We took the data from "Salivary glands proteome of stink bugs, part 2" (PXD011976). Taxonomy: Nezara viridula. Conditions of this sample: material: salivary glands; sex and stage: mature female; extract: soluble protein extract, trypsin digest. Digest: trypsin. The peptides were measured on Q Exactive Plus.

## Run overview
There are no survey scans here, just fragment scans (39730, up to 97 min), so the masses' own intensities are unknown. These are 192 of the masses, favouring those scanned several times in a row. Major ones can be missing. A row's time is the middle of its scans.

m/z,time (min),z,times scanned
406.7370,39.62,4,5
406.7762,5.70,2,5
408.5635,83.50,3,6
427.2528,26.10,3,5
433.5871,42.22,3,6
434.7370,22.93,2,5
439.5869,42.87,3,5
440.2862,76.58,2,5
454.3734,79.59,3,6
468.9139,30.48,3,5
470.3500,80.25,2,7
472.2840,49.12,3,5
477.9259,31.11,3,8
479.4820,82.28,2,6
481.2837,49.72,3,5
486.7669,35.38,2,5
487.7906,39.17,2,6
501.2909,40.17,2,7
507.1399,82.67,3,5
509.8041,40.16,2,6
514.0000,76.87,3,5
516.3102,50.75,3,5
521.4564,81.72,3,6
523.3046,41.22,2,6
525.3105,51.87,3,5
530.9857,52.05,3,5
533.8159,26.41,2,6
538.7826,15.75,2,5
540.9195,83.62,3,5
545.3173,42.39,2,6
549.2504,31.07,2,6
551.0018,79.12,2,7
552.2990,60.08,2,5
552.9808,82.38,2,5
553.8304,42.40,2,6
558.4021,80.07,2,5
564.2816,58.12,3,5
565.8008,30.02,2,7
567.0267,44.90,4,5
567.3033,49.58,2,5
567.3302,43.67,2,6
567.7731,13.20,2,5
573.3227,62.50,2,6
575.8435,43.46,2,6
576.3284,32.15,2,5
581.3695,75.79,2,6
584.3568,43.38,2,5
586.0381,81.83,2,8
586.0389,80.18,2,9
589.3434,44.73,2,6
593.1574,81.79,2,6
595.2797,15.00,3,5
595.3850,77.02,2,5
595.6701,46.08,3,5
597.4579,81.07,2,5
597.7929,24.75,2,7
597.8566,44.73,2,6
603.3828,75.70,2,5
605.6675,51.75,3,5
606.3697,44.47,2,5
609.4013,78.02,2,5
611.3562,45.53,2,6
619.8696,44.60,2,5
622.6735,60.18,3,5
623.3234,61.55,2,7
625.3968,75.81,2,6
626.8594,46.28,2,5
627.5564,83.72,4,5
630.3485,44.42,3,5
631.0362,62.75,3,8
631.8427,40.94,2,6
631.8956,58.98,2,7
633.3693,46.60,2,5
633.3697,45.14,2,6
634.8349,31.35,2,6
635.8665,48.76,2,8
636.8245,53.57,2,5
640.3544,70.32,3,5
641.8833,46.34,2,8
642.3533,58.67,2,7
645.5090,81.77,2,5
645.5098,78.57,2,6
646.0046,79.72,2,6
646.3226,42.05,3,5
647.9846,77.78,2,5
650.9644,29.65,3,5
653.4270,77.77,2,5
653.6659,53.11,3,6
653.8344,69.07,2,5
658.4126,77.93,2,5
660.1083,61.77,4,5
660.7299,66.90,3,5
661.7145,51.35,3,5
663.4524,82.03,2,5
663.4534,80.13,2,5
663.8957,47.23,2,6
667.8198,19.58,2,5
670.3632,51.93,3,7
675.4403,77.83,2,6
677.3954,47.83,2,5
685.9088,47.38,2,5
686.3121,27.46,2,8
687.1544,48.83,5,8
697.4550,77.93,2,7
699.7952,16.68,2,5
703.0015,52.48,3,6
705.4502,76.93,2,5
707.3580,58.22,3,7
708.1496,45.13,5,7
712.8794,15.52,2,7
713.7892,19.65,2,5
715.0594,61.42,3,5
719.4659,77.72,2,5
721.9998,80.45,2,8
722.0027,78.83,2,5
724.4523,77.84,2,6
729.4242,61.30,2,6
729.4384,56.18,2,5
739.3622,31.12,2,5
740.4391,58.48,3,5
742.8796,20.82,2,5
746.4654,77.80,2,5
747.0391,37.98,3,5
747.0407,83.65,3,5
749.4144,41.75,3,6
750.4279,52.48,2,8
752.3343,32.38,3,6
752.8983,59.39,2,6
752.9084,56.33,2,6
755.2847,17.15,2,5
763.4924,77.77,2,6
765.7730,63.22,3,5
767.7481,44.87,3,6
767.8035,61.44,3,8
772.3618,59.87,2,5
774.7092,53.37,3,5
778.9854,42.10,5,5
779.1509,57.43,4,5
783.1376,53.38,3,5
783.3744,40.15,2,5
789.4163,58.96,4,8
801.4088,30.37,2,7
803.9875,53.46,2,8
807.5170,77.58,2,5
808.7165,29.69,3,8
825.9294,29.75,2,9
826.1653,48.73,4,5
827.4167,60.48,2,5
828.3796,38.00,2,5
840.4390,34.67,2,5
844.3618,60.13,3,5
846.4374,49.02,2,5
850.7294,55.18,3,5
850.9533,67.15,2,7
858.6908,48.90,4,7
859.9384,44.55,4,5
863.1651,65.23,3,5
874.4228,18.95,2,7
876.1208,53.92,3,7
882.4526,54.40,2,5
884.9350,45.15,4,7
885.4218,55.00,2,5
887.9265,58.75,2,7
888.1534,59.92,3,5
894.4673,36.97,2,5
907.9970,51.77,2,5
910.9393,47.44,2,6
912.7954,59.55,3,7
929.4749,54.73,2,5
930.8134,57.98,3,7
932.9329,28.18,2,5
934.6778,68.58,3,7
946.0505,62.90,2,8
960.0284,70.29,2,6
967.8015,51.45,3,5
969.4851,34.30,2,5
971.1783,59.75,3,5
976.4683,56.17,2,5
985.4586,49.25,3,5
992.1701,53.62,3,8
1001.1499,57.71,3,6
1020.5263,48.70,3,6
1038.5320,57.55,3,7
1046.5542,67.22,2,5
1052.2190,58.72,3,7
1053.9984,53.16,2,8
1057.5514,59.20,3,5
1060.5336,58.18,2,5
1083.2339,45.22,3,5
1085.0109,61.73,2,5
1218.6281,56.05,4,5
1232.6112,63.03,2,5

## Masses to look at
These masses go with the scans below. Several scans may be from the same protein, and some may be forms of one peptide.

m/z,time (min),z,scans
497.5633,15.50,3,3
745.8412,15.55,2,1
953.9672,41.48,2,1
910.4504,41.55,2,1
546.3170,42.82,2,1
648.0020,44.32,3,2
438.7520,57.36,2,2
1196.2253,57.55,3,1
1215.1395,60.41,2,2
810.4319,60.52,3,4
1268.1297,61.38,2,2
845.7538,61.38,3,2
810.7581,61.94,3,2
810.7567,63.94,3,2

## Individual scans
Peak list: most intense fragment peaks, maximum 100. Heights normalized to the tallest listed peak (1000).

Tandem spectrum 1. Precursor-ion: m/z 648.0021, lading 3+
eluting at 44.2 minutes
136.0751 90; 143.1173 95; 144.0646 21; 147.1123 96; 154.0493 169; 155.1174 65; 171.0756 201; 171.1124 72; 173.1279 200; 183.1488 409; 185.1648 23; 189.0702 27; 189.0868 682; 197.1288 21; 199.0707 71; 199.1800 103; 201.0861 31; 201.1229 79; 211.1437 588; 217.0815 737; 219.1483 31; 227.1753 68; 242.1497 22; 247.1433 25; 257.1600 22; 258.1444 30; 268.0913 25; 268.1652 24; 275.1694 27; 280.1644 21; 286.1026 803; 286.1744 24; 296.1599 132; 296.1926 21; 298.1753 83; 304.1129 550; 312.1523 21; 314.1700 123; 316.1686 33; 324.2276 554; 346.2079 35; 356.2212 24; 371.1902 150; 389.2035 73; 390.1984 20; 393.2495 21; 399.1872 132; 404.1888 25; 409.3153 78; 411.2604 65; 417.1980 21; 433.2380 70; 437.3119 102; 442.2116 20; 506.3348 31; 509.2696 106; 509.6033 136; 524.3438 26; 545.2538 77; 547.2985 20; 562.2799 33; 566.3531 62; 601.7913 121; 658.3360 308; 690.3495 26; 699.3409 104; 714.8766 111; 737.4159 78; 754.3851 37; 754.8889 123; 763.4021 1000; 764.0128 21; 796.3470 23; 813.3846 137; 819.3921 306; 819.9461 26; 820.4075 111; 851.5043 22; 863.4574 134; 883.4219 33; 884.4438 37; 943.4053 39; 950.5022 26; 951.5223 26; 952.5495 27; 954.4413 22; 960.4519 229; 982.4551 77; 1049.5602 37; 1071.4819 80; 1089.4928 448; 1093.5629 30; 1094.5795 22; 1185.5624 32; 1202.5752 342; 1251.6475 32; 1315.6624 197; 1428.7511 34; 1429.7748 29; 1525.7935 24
Ion assignments:
y1+ +K	147.1123
y2+ +Q	275.1694
y3+ +A	346.2079
y4+ +S	433.2380
y5+ +E	562.2799
y6+ +H	699.3409
y7+ +N	813.3846
y8+ +F	960.4519
y9+ +E	1089.4928
y9++	545.2538
y10+ +I	1202.5752
y10++	601.7913
y11+ +L	1315.6624
y11++	658.3360
y12+ +L	1428.7511
y12++	714.8766
y13+ +P	1525.7935
y13++	763.4021
y14++ +L	819.9461
y15++ +S	863.4574
b2+ +SE	217.0815
b3+ +S	304.1129
b4+ +L	417.1980
y2-H2O+	257.1600
y2-NH3+	258.1444
y7-NH3+	796.3470
y9-H2O+	1071.4819
y10-NH3+	1185.5624
y13-NH3++	754.8889
b2-H2O+	199.0707
b3-H2O+	286.1026
b4-H2O+	399.1872
a2+	189.0868
a4+	389.2035
int. SL-CO	173.1279
int. LP-CO	183.1488
int. LL-CO	199.1800
int. SL	201.1229
int. LP	211.1437
int. LL	227.1753
int. SLP-H2O	280.1644
int. SLP	298.1753
int. LPL	324.2276
int. IEF	390.1984
int. SLPL	411.2604
int. LPLL	437.3119
int. PLLIE	566.3531
Putative IDs:
#1 SESLPLLIEFNHESAQK - secure

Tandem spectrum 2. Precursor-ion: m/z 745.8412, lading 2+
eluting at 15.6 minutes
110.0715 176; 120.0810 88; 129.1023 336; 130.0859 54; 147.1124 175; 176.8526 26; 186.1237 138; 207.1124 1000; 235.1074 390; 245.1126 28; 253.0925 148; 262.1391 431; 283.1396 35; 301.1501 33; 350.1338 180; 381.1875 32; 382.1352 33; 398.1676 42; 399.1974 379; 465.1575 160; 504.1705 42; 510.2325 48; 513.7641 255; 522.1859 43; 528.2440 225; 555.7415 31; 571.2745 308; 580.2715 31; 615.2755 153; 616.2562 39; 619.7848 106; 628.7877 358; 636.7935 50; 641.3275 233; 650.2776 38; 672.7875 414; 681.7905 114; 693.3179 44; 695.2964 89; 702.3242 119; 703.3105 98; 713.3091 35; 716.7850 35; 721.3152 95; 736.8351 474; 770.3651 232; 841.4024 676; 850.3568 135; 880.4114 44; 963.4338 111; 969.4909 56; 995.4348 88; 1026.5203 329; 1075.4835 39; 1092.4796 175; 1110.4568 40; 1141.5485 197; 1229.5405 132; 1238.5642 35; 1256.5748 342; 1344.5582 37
Ion assignments:
y1+ +K	147.1124
y2+ +D	262.1391
y3+ +H	399.1974
y4+ +E	528.2440
y5+ +I	641.3275
y6+ +E	770.3651
y7+ +A	841.4024
y8+ +K	969.4909
y9+ +G	1026.5203
y9++	513.7641
y10+ +D	1141.5485
y10++	571.2745
y11+ +D	1256.5748
y11++	628.7877
y12++ +F	702.3242
b2+ +SF	235.1074
b3+ +D	350.1338
b4+ +D	465.1575
b5+ +G	522.1859
b6+ +K	650.2776
b7+ +A	721.3152
b8+ +E	850.3568
b9+ +I	963.4338
b10+ +E	1092.4796
b11+ +H	1229.5405
b11++	615.2755
b12+ +D	1344.5582
b12++	672.7875
y1-H2O+	129.1023
y1-NH3+	130.0859
y2-NH3+	245.1126
y3-H2O+	381.1875
y4-H2O+	510.2325
y11-H2O+	1238.5642
y11-H2O++	619.7848
y12-H2O++	693.3179
b5-H2O+	504.1705
b7-H2O+	703.3105
a2+	207.1124
parent-H2O++	736.8351
int. GK	186.1237
int. HD	253.0925
int. DGK	301.1501
int. EHD	382.1352
imm. H	110.0715
imm. F	120.0810
Putative IDs:
#1 SFDDGKAEIEHDK - secure

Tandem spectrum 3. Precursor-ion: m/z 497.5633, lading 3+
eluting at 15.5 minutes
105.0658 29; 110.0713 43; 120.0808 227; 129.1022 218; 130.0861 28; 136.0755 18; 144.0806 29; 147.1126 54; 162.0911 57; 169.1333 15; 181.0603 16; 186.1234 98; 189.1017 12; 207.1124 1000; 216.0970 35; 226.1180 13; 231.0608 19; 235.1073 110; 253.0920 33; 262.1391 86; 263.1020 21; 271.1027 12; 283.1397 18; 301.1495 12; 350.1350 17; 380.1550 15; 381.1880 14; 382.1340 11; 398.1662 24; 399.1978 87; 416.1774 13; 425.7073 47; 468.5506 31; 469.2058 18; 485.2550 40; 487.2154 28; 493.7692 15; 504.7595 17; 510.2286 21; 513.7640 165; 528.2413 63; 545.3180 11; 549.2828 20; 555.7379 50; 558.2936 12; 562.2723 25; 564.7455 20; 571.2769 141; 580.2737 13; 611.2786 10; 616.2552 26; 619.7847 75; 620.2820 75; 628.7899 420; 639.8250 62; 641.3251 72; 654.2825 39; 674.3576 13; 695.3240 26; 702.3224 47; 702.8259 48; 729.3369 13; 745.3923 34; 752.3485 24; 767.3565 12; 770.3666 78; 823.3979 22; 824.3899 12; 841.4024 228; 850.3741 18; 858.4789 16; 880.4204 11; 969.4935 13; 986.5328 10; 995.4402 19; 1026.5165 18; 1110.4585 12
The same neutral mass as scan 2, at another charge and at about the same time. Recurring here: that scan's y6+, y7+, y8+, y9+, y9++, y10++, y11++ and y12++.
Ion assignments:
y1+ +K	147.1126
y2+ +D	262.1391
y3+ +H	399.1978
y4+ +E	528.2413
y5+ +I	641.3251
y6+ +E	770.3666
y7+ +A	841.4024
y8+ +K	969.4935
y8++	485.2550
y9+ +G	1026.5165
y9++	513.7640
y10++ +D	571.2769
y11++ +D	628.7899
y12++ +F	702.3224
y12+++	468.5506
b2+ +SF	235.1073
b3+ +D	350.1350
y1-H2O+	129.1022
y1-NH3+	130.0861
y3-H2O+	381.1880
y4-H2O+	510.2286
y7-H2O+	823.3979
y9-H2O++	504.7595
y10-H2O++	562.2723
y11-H2O++	619.7847
y11-NH3++	620.2820
a2+	207.1124
int. GK	186.1234
int. DD	231.0608
int. HD	253.0920
int. FD	263.1020
int. DGK	301.1495
int. EHD	382.1340
int. DDGK	416.1774
imm. H	110.0713
imm. F	120.0808
y12++ 13C	702.8259
Putative IDs:
#1 SFDDGKAEIEHDK - secure

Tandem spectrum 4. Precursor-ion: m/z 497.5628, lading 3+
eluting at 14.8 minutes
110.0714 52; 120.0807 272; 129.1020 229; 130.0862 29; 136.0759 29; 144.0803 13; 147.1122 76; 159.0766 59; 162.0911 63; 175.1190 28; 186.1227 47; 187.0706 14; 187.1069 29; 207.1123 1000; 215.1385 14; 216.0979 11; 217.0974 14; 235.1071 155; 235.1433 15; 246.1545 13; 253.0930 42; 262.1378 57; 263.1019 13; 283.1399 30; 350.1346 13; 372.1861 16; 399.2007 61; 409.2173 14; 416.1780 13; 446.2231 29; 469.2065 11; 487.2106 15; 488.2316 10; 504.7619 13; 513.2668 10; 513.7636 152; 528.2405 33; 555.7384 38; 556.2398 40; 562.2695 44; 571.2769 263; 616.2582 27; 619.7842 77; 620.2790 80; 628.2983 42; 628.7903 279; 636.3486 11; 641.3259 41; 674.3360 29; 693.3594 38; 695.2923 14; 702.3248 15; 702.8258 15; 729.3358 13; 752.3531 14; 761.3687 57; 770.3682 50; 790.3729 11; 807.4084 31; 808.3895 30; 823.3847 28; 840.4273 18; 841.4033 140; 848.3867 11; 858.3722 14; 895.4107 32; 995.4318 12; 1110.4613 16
The same neutral mass as scan 2, at another charge. The peaks in common include that scan's y4+, y5+, y6+, y7+, y9++, y10++, y11++ and y12++.
Ion assignments:
y1+ +K	147.1122
y2+ +D	262.1378
y3+ +H	399.2007
y4+ +E	528.2405
y5+ +I	641.3259
y6+ +E	770.3682
y7+ +A	841.4033
y9++ +GK	513.7636
y10++ +D	571.2769
y11++ +D	628.7903
y12++ +F	702.3248
b2+ +SF	235.1071
b3+ +D	350.1346
y1-H2O+	129.1020
y1-NH3+	130.0862
y6-H2O+	752.3531
y9-H2O++	504.7619
y10-H2O++	562.2695
y11-H2O++	619.7842
y11-NH3++	620.2790
b2-H2O+	217.0974
a2+	207.1123
int. GK	186.1227
int. HD	253.0930
int. FD	263.1019
int. DGKA	372.1861
int. DDGK	416.1780
imm. H	110.0714
imm. F	120.0807
y12++ 13C	702.8258
Putative IDs:
#1 SFDDGKAEIEHDK - secure

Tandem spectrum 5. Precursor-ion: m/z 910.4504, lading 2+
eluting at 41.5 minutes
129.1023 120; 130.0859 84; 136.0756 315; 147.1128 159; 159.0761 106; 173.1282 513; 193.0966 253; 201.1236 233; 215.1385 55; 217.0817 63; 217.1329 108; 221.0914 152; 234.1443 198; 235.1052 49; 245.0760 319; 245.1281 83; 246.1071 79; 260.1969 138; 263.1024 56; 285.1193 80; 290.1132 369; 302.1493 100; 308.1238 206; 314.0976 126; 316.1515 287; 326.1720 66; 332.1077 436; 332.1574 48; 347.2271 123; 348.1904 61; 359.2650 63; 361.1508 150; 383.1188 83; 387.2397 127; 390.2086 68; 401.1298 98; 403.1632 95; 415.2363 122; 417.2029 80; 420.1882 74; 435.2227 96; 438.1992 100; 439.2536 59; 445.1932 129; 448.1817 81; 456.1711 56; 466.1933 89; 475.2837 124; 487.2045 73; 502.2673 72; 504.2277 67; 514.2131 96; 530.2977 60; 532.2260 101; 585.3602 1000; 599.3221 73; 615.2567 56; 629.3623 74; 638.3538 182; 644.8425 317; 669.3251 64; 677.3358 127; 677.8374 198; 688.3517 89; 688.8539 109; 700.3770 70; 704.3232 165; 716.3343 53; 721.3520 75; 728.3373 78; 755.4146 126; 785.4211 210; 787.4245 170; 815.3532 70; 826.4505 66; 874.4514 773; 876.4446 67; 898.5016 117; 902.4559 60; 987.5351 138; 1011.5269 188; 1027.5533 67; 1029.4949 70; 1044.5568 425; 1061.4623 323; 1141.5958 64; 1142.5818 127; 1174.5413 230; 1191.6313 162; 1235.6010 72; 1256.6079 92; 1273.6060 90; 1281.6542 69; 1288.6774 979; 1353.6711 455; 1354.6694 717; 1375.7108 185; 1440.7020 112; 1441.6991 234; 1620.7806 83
Ion assignments:
y1+ +K	147.1128
y2+ +L	260.1969
y3+ +V	359.2650
y5+ +PE	585.3602
y7+ +SD	787.4245
y8+ +S	874.4514
y9+ +I	987.5351
y10+ +G	1044.5568
y11+ +F	1191.6313
y12+ +P	1288.6774
y12++	644.8425
y13+ +S	1375.7108
y13++	688.3517
b2+ +SI	201.1236
b3+ +D	316.1515
b4+ +E	445.1932
b5+ +S	532.2260
y1-H2O+	129.1023
y1-NH3+	130.0859
b5-H2O+	514.2131
b8-H2O+	815.3532
a2+	173.1282
a5+	504.2277
int. PFG	302.1493
int. DES-H2O	314.0976
int. PEV	326.1720
int. DES	332.1077
int. SPF	332.1574
int. PFGI	415.2363
int. PEVL	439.2536
int. PFGIS	502.2673
y13++ 13C	688.8539
Putative IDs:
#1 SIDESPFGISSDPEVLK - secure

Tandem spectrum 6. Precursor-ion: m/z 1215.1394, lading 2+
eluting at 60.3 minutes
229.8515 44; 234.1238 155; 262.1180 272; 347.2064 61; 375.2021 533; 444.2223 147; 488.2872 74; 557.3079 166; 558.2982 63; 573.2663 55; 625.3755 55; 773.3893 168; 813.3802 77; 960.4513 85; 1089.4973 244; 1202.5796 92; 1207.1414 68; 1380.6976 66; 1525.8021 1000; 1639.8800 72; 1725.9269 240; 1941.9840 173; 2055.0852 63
Compared with scan 1, the neutral mass is about 487.28 Da heavier. Recurring here: scan 1's y7+, y8+, y9+, y10+ and y13+.
Ion assignments:
y7+	813.3802
y8+ +F	960.4513
y9+ +E	1089.4973
y10+ +I	1202.5796
y13+ +PLL	1525.8021
y15+ +SL	1725.9269
y17+ +SE	1941.9840
y18+ +L	2055.0852
b2+ +NF	262.1180
b3+ +I	375.2021
b4+ +L	488.2872
b5-H2O+	557.3079
b5-NH3+	558.2982
b7-H2O+	773.3893
a2+	234.1238
a3+	347.2064
Putative IDs:
#1 NFILSESLPLLIEFNHESAQK - probable

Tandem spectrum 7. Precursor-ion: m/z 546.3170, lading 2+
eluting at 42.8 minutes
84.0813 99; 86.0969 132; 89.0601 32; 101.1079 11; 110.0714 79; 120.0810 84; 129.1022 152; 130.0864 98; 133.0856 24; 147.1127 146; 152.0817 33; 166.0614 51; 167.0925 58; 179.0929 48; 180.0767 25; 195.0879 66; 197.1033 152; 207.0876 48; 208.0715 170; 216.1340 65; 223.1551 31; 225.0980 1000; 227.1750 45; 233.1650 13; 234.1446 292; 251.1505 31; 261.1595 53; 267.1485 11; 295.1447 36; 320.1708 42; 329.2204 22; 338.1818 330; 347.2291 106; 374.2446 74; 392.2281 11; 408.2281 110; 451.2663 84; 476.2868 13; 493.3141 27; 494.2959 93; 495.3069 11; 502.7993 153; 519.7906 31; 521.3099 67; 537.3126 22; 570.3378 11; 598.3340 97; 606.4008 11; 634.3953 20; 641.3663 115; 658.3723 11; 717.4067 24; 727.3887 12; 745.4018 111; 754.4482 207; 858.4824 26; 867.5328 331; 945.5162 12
Ion assignments:
y1+ +K	147.1127
y2+ +S	234.1446
y3+ +L	347.2291
y4+ +F	494.2959
y5+ +F	641.3663
y6+ +L	754.4482
y7+ +L	867.5328
y8++ +H	502.7993
b2+ +SH	225.0980
b3+ +L	338.1818
b4+ +L	451.2663
b5+ +F	598.3340
b6+ +F	745.4018
b7+ +L	858.4824
b8+ +S	945.5162
y1-H2O+	129.1022
y1-NH3+	130.0864
y2-H2O+	216.1340
y3-H2O+	329.2204
y4-H2O+	476.2868
b2-H2O+	207.0876
b3-H2O+	320.1708
b6-H2O+	727.3887
a2+	197.1033
a5+	570.3378
a6+	717.4067
parent-H2O++	537.3126
int. HL-CO	223.1551
int. LL	227.1750
int. LF-CO	233.1650
int. HL	251.1505
int. LF	261.1595
int. FF-CO	267.1485
int. FF	295.1447
int. LLF	374.2446
int. LFF	408.2281
int. LLFF	521.3099
imm. K-NH3	84.0813
imm. L/I	86.0969
imm. K	101.1079
imm. H	110.0714
imm. F	120.0810
Putative IDs:
#1 SHLLFFLSK - secure

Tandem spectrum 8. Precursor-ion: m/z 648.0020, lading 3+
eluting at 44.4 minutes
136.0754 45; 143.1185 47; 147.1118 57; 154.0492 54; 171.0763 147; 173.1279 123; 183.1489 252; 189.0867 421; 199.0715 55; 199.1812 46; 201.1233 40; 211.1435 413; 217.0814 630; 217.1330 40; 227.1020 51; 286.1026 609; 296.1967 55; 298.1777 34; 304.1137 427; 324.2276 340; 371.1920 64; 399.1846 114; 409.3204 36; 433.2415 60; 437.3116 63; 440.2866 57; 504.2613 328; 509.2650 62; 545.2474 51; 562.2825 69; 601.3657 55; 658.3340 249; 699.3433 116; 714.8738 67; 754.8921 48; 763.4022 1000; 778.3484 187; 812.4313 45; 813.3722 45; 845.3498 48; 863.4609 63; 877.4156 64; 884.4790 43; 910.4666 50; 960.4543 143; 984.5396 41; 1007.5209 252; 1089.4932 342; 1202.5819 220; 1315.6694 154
The same precursor as scan 1 and at about the same time. Shared peaks include scan 1's y9+, y9++, y10+, y11+, y11++, y12++, y13++ and y15++.
Ion assignments:
y1+ +K	147.1118
y4+ +SAQ	433.2415
y5+ +E	562.2825
y6+ +H	699.3433
y7+ +N	813.3722
y8+ +F	960.4543
y9+ +E	1089.4932
y9++	545.2474
y10+ +I	1202.5819
y11+ +L	1315.6694
y11++	658.3340
y12++ +L	714.8738
y13++ +P	763.4022
y15++ +SL	863.4609
b2+ +SE	217.0814
b3+ +S	304.1137
y13-NH3++	754.8921
b2-H2O+	199.0715
b3-H2O+	286.1026
b4-H2O+	399.1846
a2+	189.0867
int. SL-CO	173.1279
int. LP-CO	183.1489
int. SL	201.1233
int. LP	211.1435
int. SLP	298.1777
int. LPL	324.2276
int. LPLL	437.3116
Putative IDs:
#1 SESLPLLIEFNHESAQK - secure

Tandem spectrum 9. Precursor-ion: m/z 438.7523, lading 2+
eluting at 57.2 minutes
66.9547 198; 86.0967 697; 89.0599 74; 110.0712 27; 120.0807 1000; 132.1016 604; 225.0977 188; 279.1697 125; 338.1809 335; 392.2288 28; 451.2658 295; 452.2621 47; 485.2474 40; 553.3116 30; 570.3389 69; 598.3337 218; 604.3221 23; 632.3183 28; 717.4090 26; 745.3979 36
Against scan 7, this peptide measures about 215.13 Da lighter. Recurring here: that scan's b2+, b3+, b4+, b5+ and b6+. Shifted by that mass: that scan's y3+ to 132.1016 (y1+ here), y4+ to 279.1697 (y2+ here).
Ion assignments:
y1+ +L	132.1016
y2+ +F	279.1697
b2+ +SH	225.0977
b3+ +L	338.1809
b4+ +L	451.2658
b5+ +F	598.3337
b6+ +F	745.3979
a5+	570.3389
a6+	717.4090
imm. L/I	86.0967
imm. H	110.0712
imm. F	120.0807
Putative IDs:
#1 SHLLFFL - secure

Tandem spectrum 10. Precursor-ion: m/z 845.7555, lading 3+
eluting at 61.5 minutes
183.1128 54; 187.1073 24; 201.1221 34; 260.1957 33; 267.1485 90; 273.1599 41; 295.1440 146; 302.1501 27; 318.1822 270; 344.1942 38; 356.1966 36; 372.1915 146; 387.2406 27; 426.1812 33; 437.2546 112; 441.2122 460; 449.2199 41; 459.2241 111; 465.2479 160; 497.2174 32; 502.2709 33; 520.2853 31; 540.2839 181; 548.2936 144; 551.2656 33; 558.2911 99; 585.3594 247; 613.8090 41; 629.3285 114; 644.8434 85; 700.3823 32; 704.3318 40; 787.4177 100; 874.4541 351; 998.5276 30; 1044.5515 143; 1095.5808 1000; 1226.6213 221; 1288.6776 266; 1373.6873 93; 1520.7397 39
Against scan 5, the neutral mass is about 715.36 Da heavier. The peaks in common include scan 5's y2+, y5+, y7+, y8+, y10+, y12+ and y12++.
Ion assignments:
y2+ +LK	260.1957
y5+ +PEV	585.3594
y6+ +D	700.3823
y7+ +S	787.4177
y8+ +S	874.4541
y10+ +GI	1044.5515
y12+ +PF	1288.6776
y12++	644.8434
b3+ +(-17.03)-QFI	372.1915
b4+ +S	459.2241
b5+ +V	558.2911
b6+ +A	629.3285
b4-H2O+	441.2122
b5-H2O+	540.2839
a3+	344.1942
int. IS-H2O	183.1128
int. SV	187.1073
int. IS	201.1221
int. PFG	302.1501
int. FGI	318.1822
Putative IDs:
#1 (-17.03)-QFISVASSIDESPFGISSDPEVLK - probable

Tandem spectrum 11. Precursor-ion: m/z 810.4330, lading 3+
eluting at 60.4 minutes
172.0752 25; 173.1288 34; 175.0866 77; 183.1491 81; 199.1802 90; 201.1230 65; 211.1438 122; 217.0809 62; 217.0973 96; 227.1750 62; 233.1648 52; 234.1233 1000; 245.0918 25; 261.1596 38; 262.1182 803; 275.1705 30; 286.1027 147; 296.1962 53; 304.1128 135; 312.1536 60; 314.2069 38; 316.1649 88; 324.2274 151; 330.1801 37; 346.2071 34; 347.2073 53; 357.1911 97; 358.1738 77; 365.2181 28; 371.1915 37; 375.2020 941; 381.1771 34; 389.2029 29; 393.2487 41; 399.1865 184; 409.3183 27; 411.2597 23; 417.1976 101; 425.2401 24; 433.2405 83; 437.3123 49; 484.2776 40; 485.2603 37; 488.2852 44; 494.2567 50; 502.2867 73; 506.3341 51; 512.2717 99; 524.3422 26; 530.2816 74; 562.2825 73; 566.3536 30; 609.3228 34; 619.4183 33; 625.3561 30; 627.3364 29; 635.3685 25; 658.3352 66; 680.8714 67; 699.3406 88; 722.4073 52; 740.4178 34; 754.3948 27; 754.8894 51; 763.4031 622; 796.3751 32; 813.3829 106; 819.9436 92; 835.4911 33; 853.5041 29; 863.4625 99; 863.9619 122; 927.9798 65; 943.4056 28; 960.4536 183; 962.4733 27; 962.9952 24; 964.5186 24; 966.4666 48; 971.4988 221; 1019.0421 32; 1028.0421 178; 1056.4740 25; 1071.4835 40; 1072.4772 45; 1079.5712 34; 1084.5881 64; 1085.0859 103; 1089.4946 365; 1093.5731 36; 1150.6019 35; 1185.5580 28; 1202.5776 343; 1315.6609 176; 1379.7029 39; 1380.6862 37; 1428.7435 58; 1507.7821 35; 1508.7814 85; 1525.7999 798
Same neutral mass as scan 6, at another charge and at about the same time. Shared peaks include that scan's b2+, b3+, b4+, y7+, y8+, y9+, y10+ and y13+.
Ion assignments:
y2+ +QK	275.1705
y3+ +A	346.2071
y4+ +S	433.2405
y5+ +E	562.2825
y6+ +H	699.3406
y7+ +N	813.3829
y8+ +F	960.4536
y9+ +E	1089.4946
y10+ +I	1202.5776
y11+ +L	1315.6609
y11++	658.3352
y12+ +L	1428.7435
y13+ +P	1525.7999
y13++	763.4031
y14++ +L	819.9436
y15++ +S	863.4625
y16++ +E	927.9798
y17++ +S	971.4988
y18++ +L	1028.0421
y19++ +I	1084.5881
b2+ +NF	262.1182
b3+ +I	375.2020
b4+ +L	488.2852
y9-H2O+	1071.4835
y9-NH3+	1072.4772
y10-NH3+	1185.5580
y13-H2O+	1507.7821
y13-NH3+	1508.7814
y13-H2O++	754.3948
y13-NH3++	754.8894
y18-H2O++	1019.0421
b2-NH3+	245.0918
b3-H2O+	357.1911
b3-NH3+	358.1738
a2+	234.1233
a3+	347.2073
int. LS-CO	173.1288
int. LP-CO	183.1491
int. IL-CO	199.1802
int. LS	201.1230
int. LP	211.1438
int. SE	217.0809
int. IL	227.1750
int. FI-CO	233.1648
int. FI	261.1596
int. SES-H2O	286.1027
int. ILS-H2O	296.1962
int. SES	304.1128
int. ILS	314.2069
int. LPL	324.2274
int. SLPL	411.2597
int. LSES	417.1976
int. LPLL	437.3123
int. PLLIE	566.3536
y15++ 13C	863.9619
y19++ 13C	1085.0859
Putative IDs:
#1 NFILSESLPLLIEFNHESAQK - probable

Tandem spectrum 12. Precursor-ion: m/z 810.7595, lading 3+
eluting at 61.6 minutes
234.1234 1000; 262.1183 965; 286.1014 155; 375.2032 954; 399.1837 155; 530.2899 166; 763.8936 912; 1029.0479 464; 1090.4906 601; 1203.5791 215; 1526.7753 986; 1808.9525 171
Against scan 11, the neutral mass is about 0.98 Da heavier. Recurring here: scan 11's b2+ and b3+. Moved by the same mass, divided by the ion's charge: scan 11's y9+ to 1090.4906, y10+ to 1203.5791, y13+ to 1526.7753, y13++ to 763.8936.
Ion assignments:
y9+	1090.4906
y10+ +I	1203.5791
y13+ +PLL	1526.7753
y13++	763.8936
b2+ +NF	262.1183
b3+ +I	375.2032
a2+	234.1234
Putative IDs:
#1 NFILSESLPLLIEFN(+0.98)HESAQK - favoured

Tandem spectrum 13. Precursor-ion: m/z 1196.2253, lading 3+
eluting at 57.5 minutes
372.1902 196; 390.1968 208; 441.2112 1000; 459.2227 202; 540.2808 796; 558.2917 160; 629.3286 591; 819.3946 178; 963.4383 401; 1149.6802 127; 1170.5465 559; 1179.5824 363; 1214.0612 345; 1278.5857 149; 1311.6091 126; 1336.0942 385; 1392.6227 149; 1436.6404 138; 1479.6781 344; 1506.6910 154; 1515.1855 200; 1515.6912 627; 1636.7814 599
Relative to scan 10, this peptide measures about 1051.41 Da heavier. Shared peaks include that scan's b3+, b4+, b5+ and b6+. Moved by the same mass, divided by the ion's charge: that scan's y2+ to 1311.6091 (y12+ here), y5+ to 1636.7814 (y15+ here), y12++ to 1170.5465 (y22++ here).
Ion assignments:
y4+	390.1968
y12+	1311.6091
y15+ +PEV	1636.7814
y18++ +SSD	963.4383
y22++	1170.5465
y23++ +S	1214.0612
y24++ +E	1278.5857
y25++ +D	1336.0942
y26++ +I	1392.6227
y28++ +SS	1479.6781
y29++ +A	1515.1855
b3+ +(-17.03)-QFI	372.1902
b4+ +S	459.2227
b5+ +V	558.2917
b6+ +A	629.3286
y29-NH3++	1506.6910
b4-H2O+	441.2112
b5-H2O+	540.2808
y29++ 13C	1515.6912
Putative IDs:
#1 (-17.03)-QFISVASSIDESPFGISSDPEVLKEYGSEDGEGK - probable

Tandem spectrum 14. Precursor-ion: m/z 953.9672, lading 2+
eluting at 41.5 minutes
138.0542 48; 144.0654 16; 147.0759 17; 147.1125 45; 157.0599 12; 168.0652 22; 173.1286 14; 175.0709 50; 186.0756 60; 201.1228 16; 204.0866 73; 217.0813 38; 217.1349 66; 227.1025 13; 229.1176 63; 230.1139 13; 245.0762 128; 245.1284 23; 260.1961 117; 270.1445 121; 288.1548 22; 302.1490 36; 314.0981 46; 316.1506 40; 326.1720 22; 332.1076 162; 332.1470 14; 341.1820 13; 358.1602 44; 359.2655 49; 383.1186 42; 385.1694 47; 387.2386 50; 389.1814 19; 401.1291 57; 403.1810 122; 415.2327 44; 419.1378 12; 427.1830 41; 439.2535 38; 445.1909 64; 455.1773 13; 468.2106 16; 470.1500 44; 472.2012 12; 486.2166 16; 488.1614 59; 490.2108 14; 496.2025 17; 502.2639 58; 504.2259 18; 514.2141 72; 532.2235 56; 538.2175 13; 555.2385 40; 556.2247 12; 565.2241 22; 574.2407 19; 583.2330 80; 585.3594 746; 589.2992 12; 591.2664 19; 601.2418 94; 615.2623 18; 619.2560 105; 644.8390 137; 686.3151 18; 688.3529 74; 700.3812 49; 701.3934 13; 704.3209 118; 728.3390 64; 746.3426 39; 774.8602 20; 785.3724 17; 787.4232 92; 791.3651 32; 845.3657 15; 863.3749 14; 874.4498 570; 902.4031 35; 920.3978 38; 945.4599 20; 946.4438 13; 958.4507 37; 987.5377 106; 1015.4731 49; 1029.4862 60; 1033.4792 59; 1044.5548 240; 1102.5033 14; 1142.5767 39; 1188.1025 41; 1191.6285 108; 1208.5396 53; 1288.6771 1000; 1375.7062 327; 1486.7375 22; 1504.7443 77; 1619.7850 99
Compared with scan 5, the neutral mass is about 87.03 Da heavier. The peaks in common include that scan's y8+, y9+, y10+, y11+, y12+, y12++, y13+ and y13++. Moved by the same mass: that scan's b2+ to 288.1548 (b3+ here), b3+ to 403.1810 (b4+ here), b4+ to 532.2235 (b5+ here), b5+ to 619.2560 (b6+ here).
Ion assignments:
y1+ +K	147.1125
y2+ +L	260.1961
y3+ +V	359.2655
y5+ +PE	585.3594
y6+ +D	700.3812
y7+ +S	787.4232
y8+ +S	874.4498
y9+ +I	987.5377
y10+ +G	1044.5548
y11+ +F	1191.6285
y12+ +P	1288.6771
y12++	644.8390
y13+ +S	1375.7062
y13++	688.3529
y14+ +E	1504.7443
y15+ +D	1619.7850
b2+ +SS	175.0709
b3+ +I	288.1548
b4+ +D	403.1810
b5+ +E	532.2235
b6+ +S	619.2560
b8+ +PF	863.3749
b9+ +G	920.3978
b10+ +I	1033.4792
y14-H2O+	1486.7375
b2-H2O+	157.0599
b3-H2O+	270.1445
b4-H2O+	385.1694
b5-H2O+	514.2141
b6-H2O+	601.2418
b8-H2O+	845.3657
b10-H2O+	1015.4731
b11-H2O+	1102.5033
a2+	147.0759
a5+	504.2259
parent-NH3++	945.4599
int. SI-CO	173.1286
int. SI	201.1228
int. ES	217.0813
int. PF-CO	217.1349
int. PE	227.1025
int. ID	229.1176
int. DE	245.0762
int. PF	245.1284
int. PFG	302.1490
int. DES-H2O	314.0981
int. SID	316.1506
int. PEV	326.1720
int. DES	332.1076
int. IDE	358.1602
int. SPFG	389.1814
int. PFGI	415.2327
int. PEVL	439.2535
int. SIDE	445.1909
int. PFGIS	502.2639
int. PFGISS	589.2992
Putative IDs:
#1 SSIDESPFGISSDPEVLK - secure

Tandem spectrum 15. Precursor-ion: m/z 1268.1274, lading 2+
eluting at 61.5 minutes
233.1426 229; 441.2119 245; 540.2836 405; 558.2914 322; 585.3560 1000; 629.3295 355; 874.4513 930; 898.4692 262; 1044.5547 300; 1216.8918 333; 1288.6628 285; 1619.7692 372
The same neutral mass as scan 10, in a different charge state and at about the same time. Recurring here: that scan's b5+, b6+, y5+, y8+, y10+ and y12+.
Ion assignments:
y5+	585.3560
y8+ +SSD	874.4513
y10+ +GI	1044.5547
y12+ +PF	1288.6628
y15+ +DES	1619.7692
b5+	558.2914
b6+ +A	629.3295
b4-H2O+	441.2119
b5-H2O+	540.2836
b9-H2O+	898.4692
Putative IDs:
#1 (-17.03)-QFISVASSIDESPFGISSDPEVLK - probable

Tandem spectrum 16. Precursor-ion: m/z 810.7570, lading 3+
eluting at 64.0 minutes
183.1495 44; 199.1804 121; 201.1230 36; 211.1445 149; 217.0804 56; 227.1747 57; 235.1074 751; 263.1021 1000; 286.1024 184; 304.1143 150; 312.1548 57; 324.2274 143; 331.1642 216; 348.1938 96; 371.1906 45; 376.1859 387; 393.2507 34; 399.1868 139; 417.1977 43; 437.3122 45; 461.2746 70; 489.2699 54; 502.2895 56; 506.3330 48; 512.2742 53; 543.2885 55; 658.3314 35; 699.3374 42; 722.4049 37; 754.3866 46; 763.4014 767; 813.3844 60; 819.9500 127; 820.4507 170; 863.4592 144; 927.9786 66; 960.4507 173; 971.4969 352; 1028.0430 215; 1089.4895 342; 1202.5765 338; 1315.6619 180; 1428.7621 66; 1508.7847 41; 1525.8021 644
Compared with scan 11, this peptide measures about 0.97 Da heavier. The peaks in common include scan 11's y11++, y13+, y13++, y14++, y15++, y16++, y17++ and y18++. Shifted by that mass: scan 11's b4+ to 489.2699.
Ion assignments:
y6+	699.3374
y7+ +N	813.3844
y8+ +F	960.4507
y9+ +E	1089.4895
y10+ +I	1202.5765
y11+ +L	1315.6619
y11++	658.3314
y13+ +PL	1525.8021
y13++	763.4014
y14++ +L	819.9500
y15++ +S	863.4592
y16++ +E	927.9786
y17++ +S	971.4969
y18++ +L	1028.0430
b2+ +N(+0.98)F	263.1021
b3+ +I	376.1859
b4+ +L	489.2699
y13-NH3+	1508.7847
a2+	235.1074
a3+	348.1938
a4+	461.2746
int. LP-CO	183.1495
int. IL-CO	199.1804
int. LS	201.1230
int. LP	211.1445
int. SE	217.0804
int. IL	227.1747
int. SES-H2O	286.1024
int. SES	304.1143
int. LPL	324.2274
int. LSES	417.1977
int. LPLL	437.3122
y14++ 13C	820.4507
Putative IDs:
#1 N(+0.98)FILSESLPLLIEFNHESAQK - probable

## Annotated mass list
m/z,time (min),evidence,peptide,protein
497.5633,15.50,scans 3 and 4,SFDDGKAEIEHDK,Protein disulfide-isomerase (A0A9P0HDX3)
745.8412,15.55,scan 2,SFDDGKAEIEHDK,Protein disulfide-isomerase (A0A9P0HDX3)
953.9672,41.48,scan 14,SSIDESPFGISSDPEVLK,Protein disulfide-isomerase (A0A9P0HDX3)
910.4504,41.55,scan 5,SIDESPFGISSDPEVLK,Protein disulfide-isomerase (A0A9P0HDX3)
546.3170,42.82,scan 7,SHLLFFLSK,Protein disulfide-isomerase (A0A9P0HDX3)
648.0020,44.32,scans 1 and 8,SESLPLLIEFNHESAQK,Protein disulfide-isomerase (A0A9P0HDX3)
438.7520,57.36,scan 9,SHLLFFL,Protein disulfide-isomerase (A0A9P0HDX3)
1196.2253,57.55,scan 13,(-17.03)-QFISVASSIDESPFGISSDPEVLKEYGSEDGEGK,Protein disulfide-isomerase (A0A9P0HDX3)
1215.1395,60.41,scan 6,NFILSESLPLLIEFNHESAQK,Protein disulfide-isomerase (A0A9P0HDX3)
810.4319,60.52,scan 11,NFILSESLPLLIEFNHESAQK,Protein disulfide-isomerase (A0A9P0HDX3)
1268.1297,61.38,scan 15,(-17.03)-QFISVASSIDESPFGISSDPEVLK,Protein disulfide-isomerase (A0A9P0HDX3)
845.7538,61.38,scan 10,(-17.03)-QFISVASSIDESPFGISSDPEVLK,Protein disulfide-isomerase (A0A9P0HDX3)
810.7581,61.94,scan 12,NFILSESLPLLIEFN(+0.98)HESAQK (uncertain),"Protein disulfide-isomerase (A0A9P0HDX3), if the peptide is right"
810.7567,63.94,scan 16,N(+0.98)FILSESLPLLIEFNHESAQK,Protein disulfide-isomerase (A0A9P0HDX3)

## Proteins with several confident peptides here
- Scans 1, 2, 3, 4, 5, 6, 7, 8, 9, 10, 11, 13, 14, 15 and 16: 9 peptides of Protein disulfide-isomerase (NEZAVI_LOCUS9495, A0A9P0HDX3). These scans cover residues 168-201, 207-219, 228-248 and 256-264 of its 505 residues. Scan 12 may belong here too.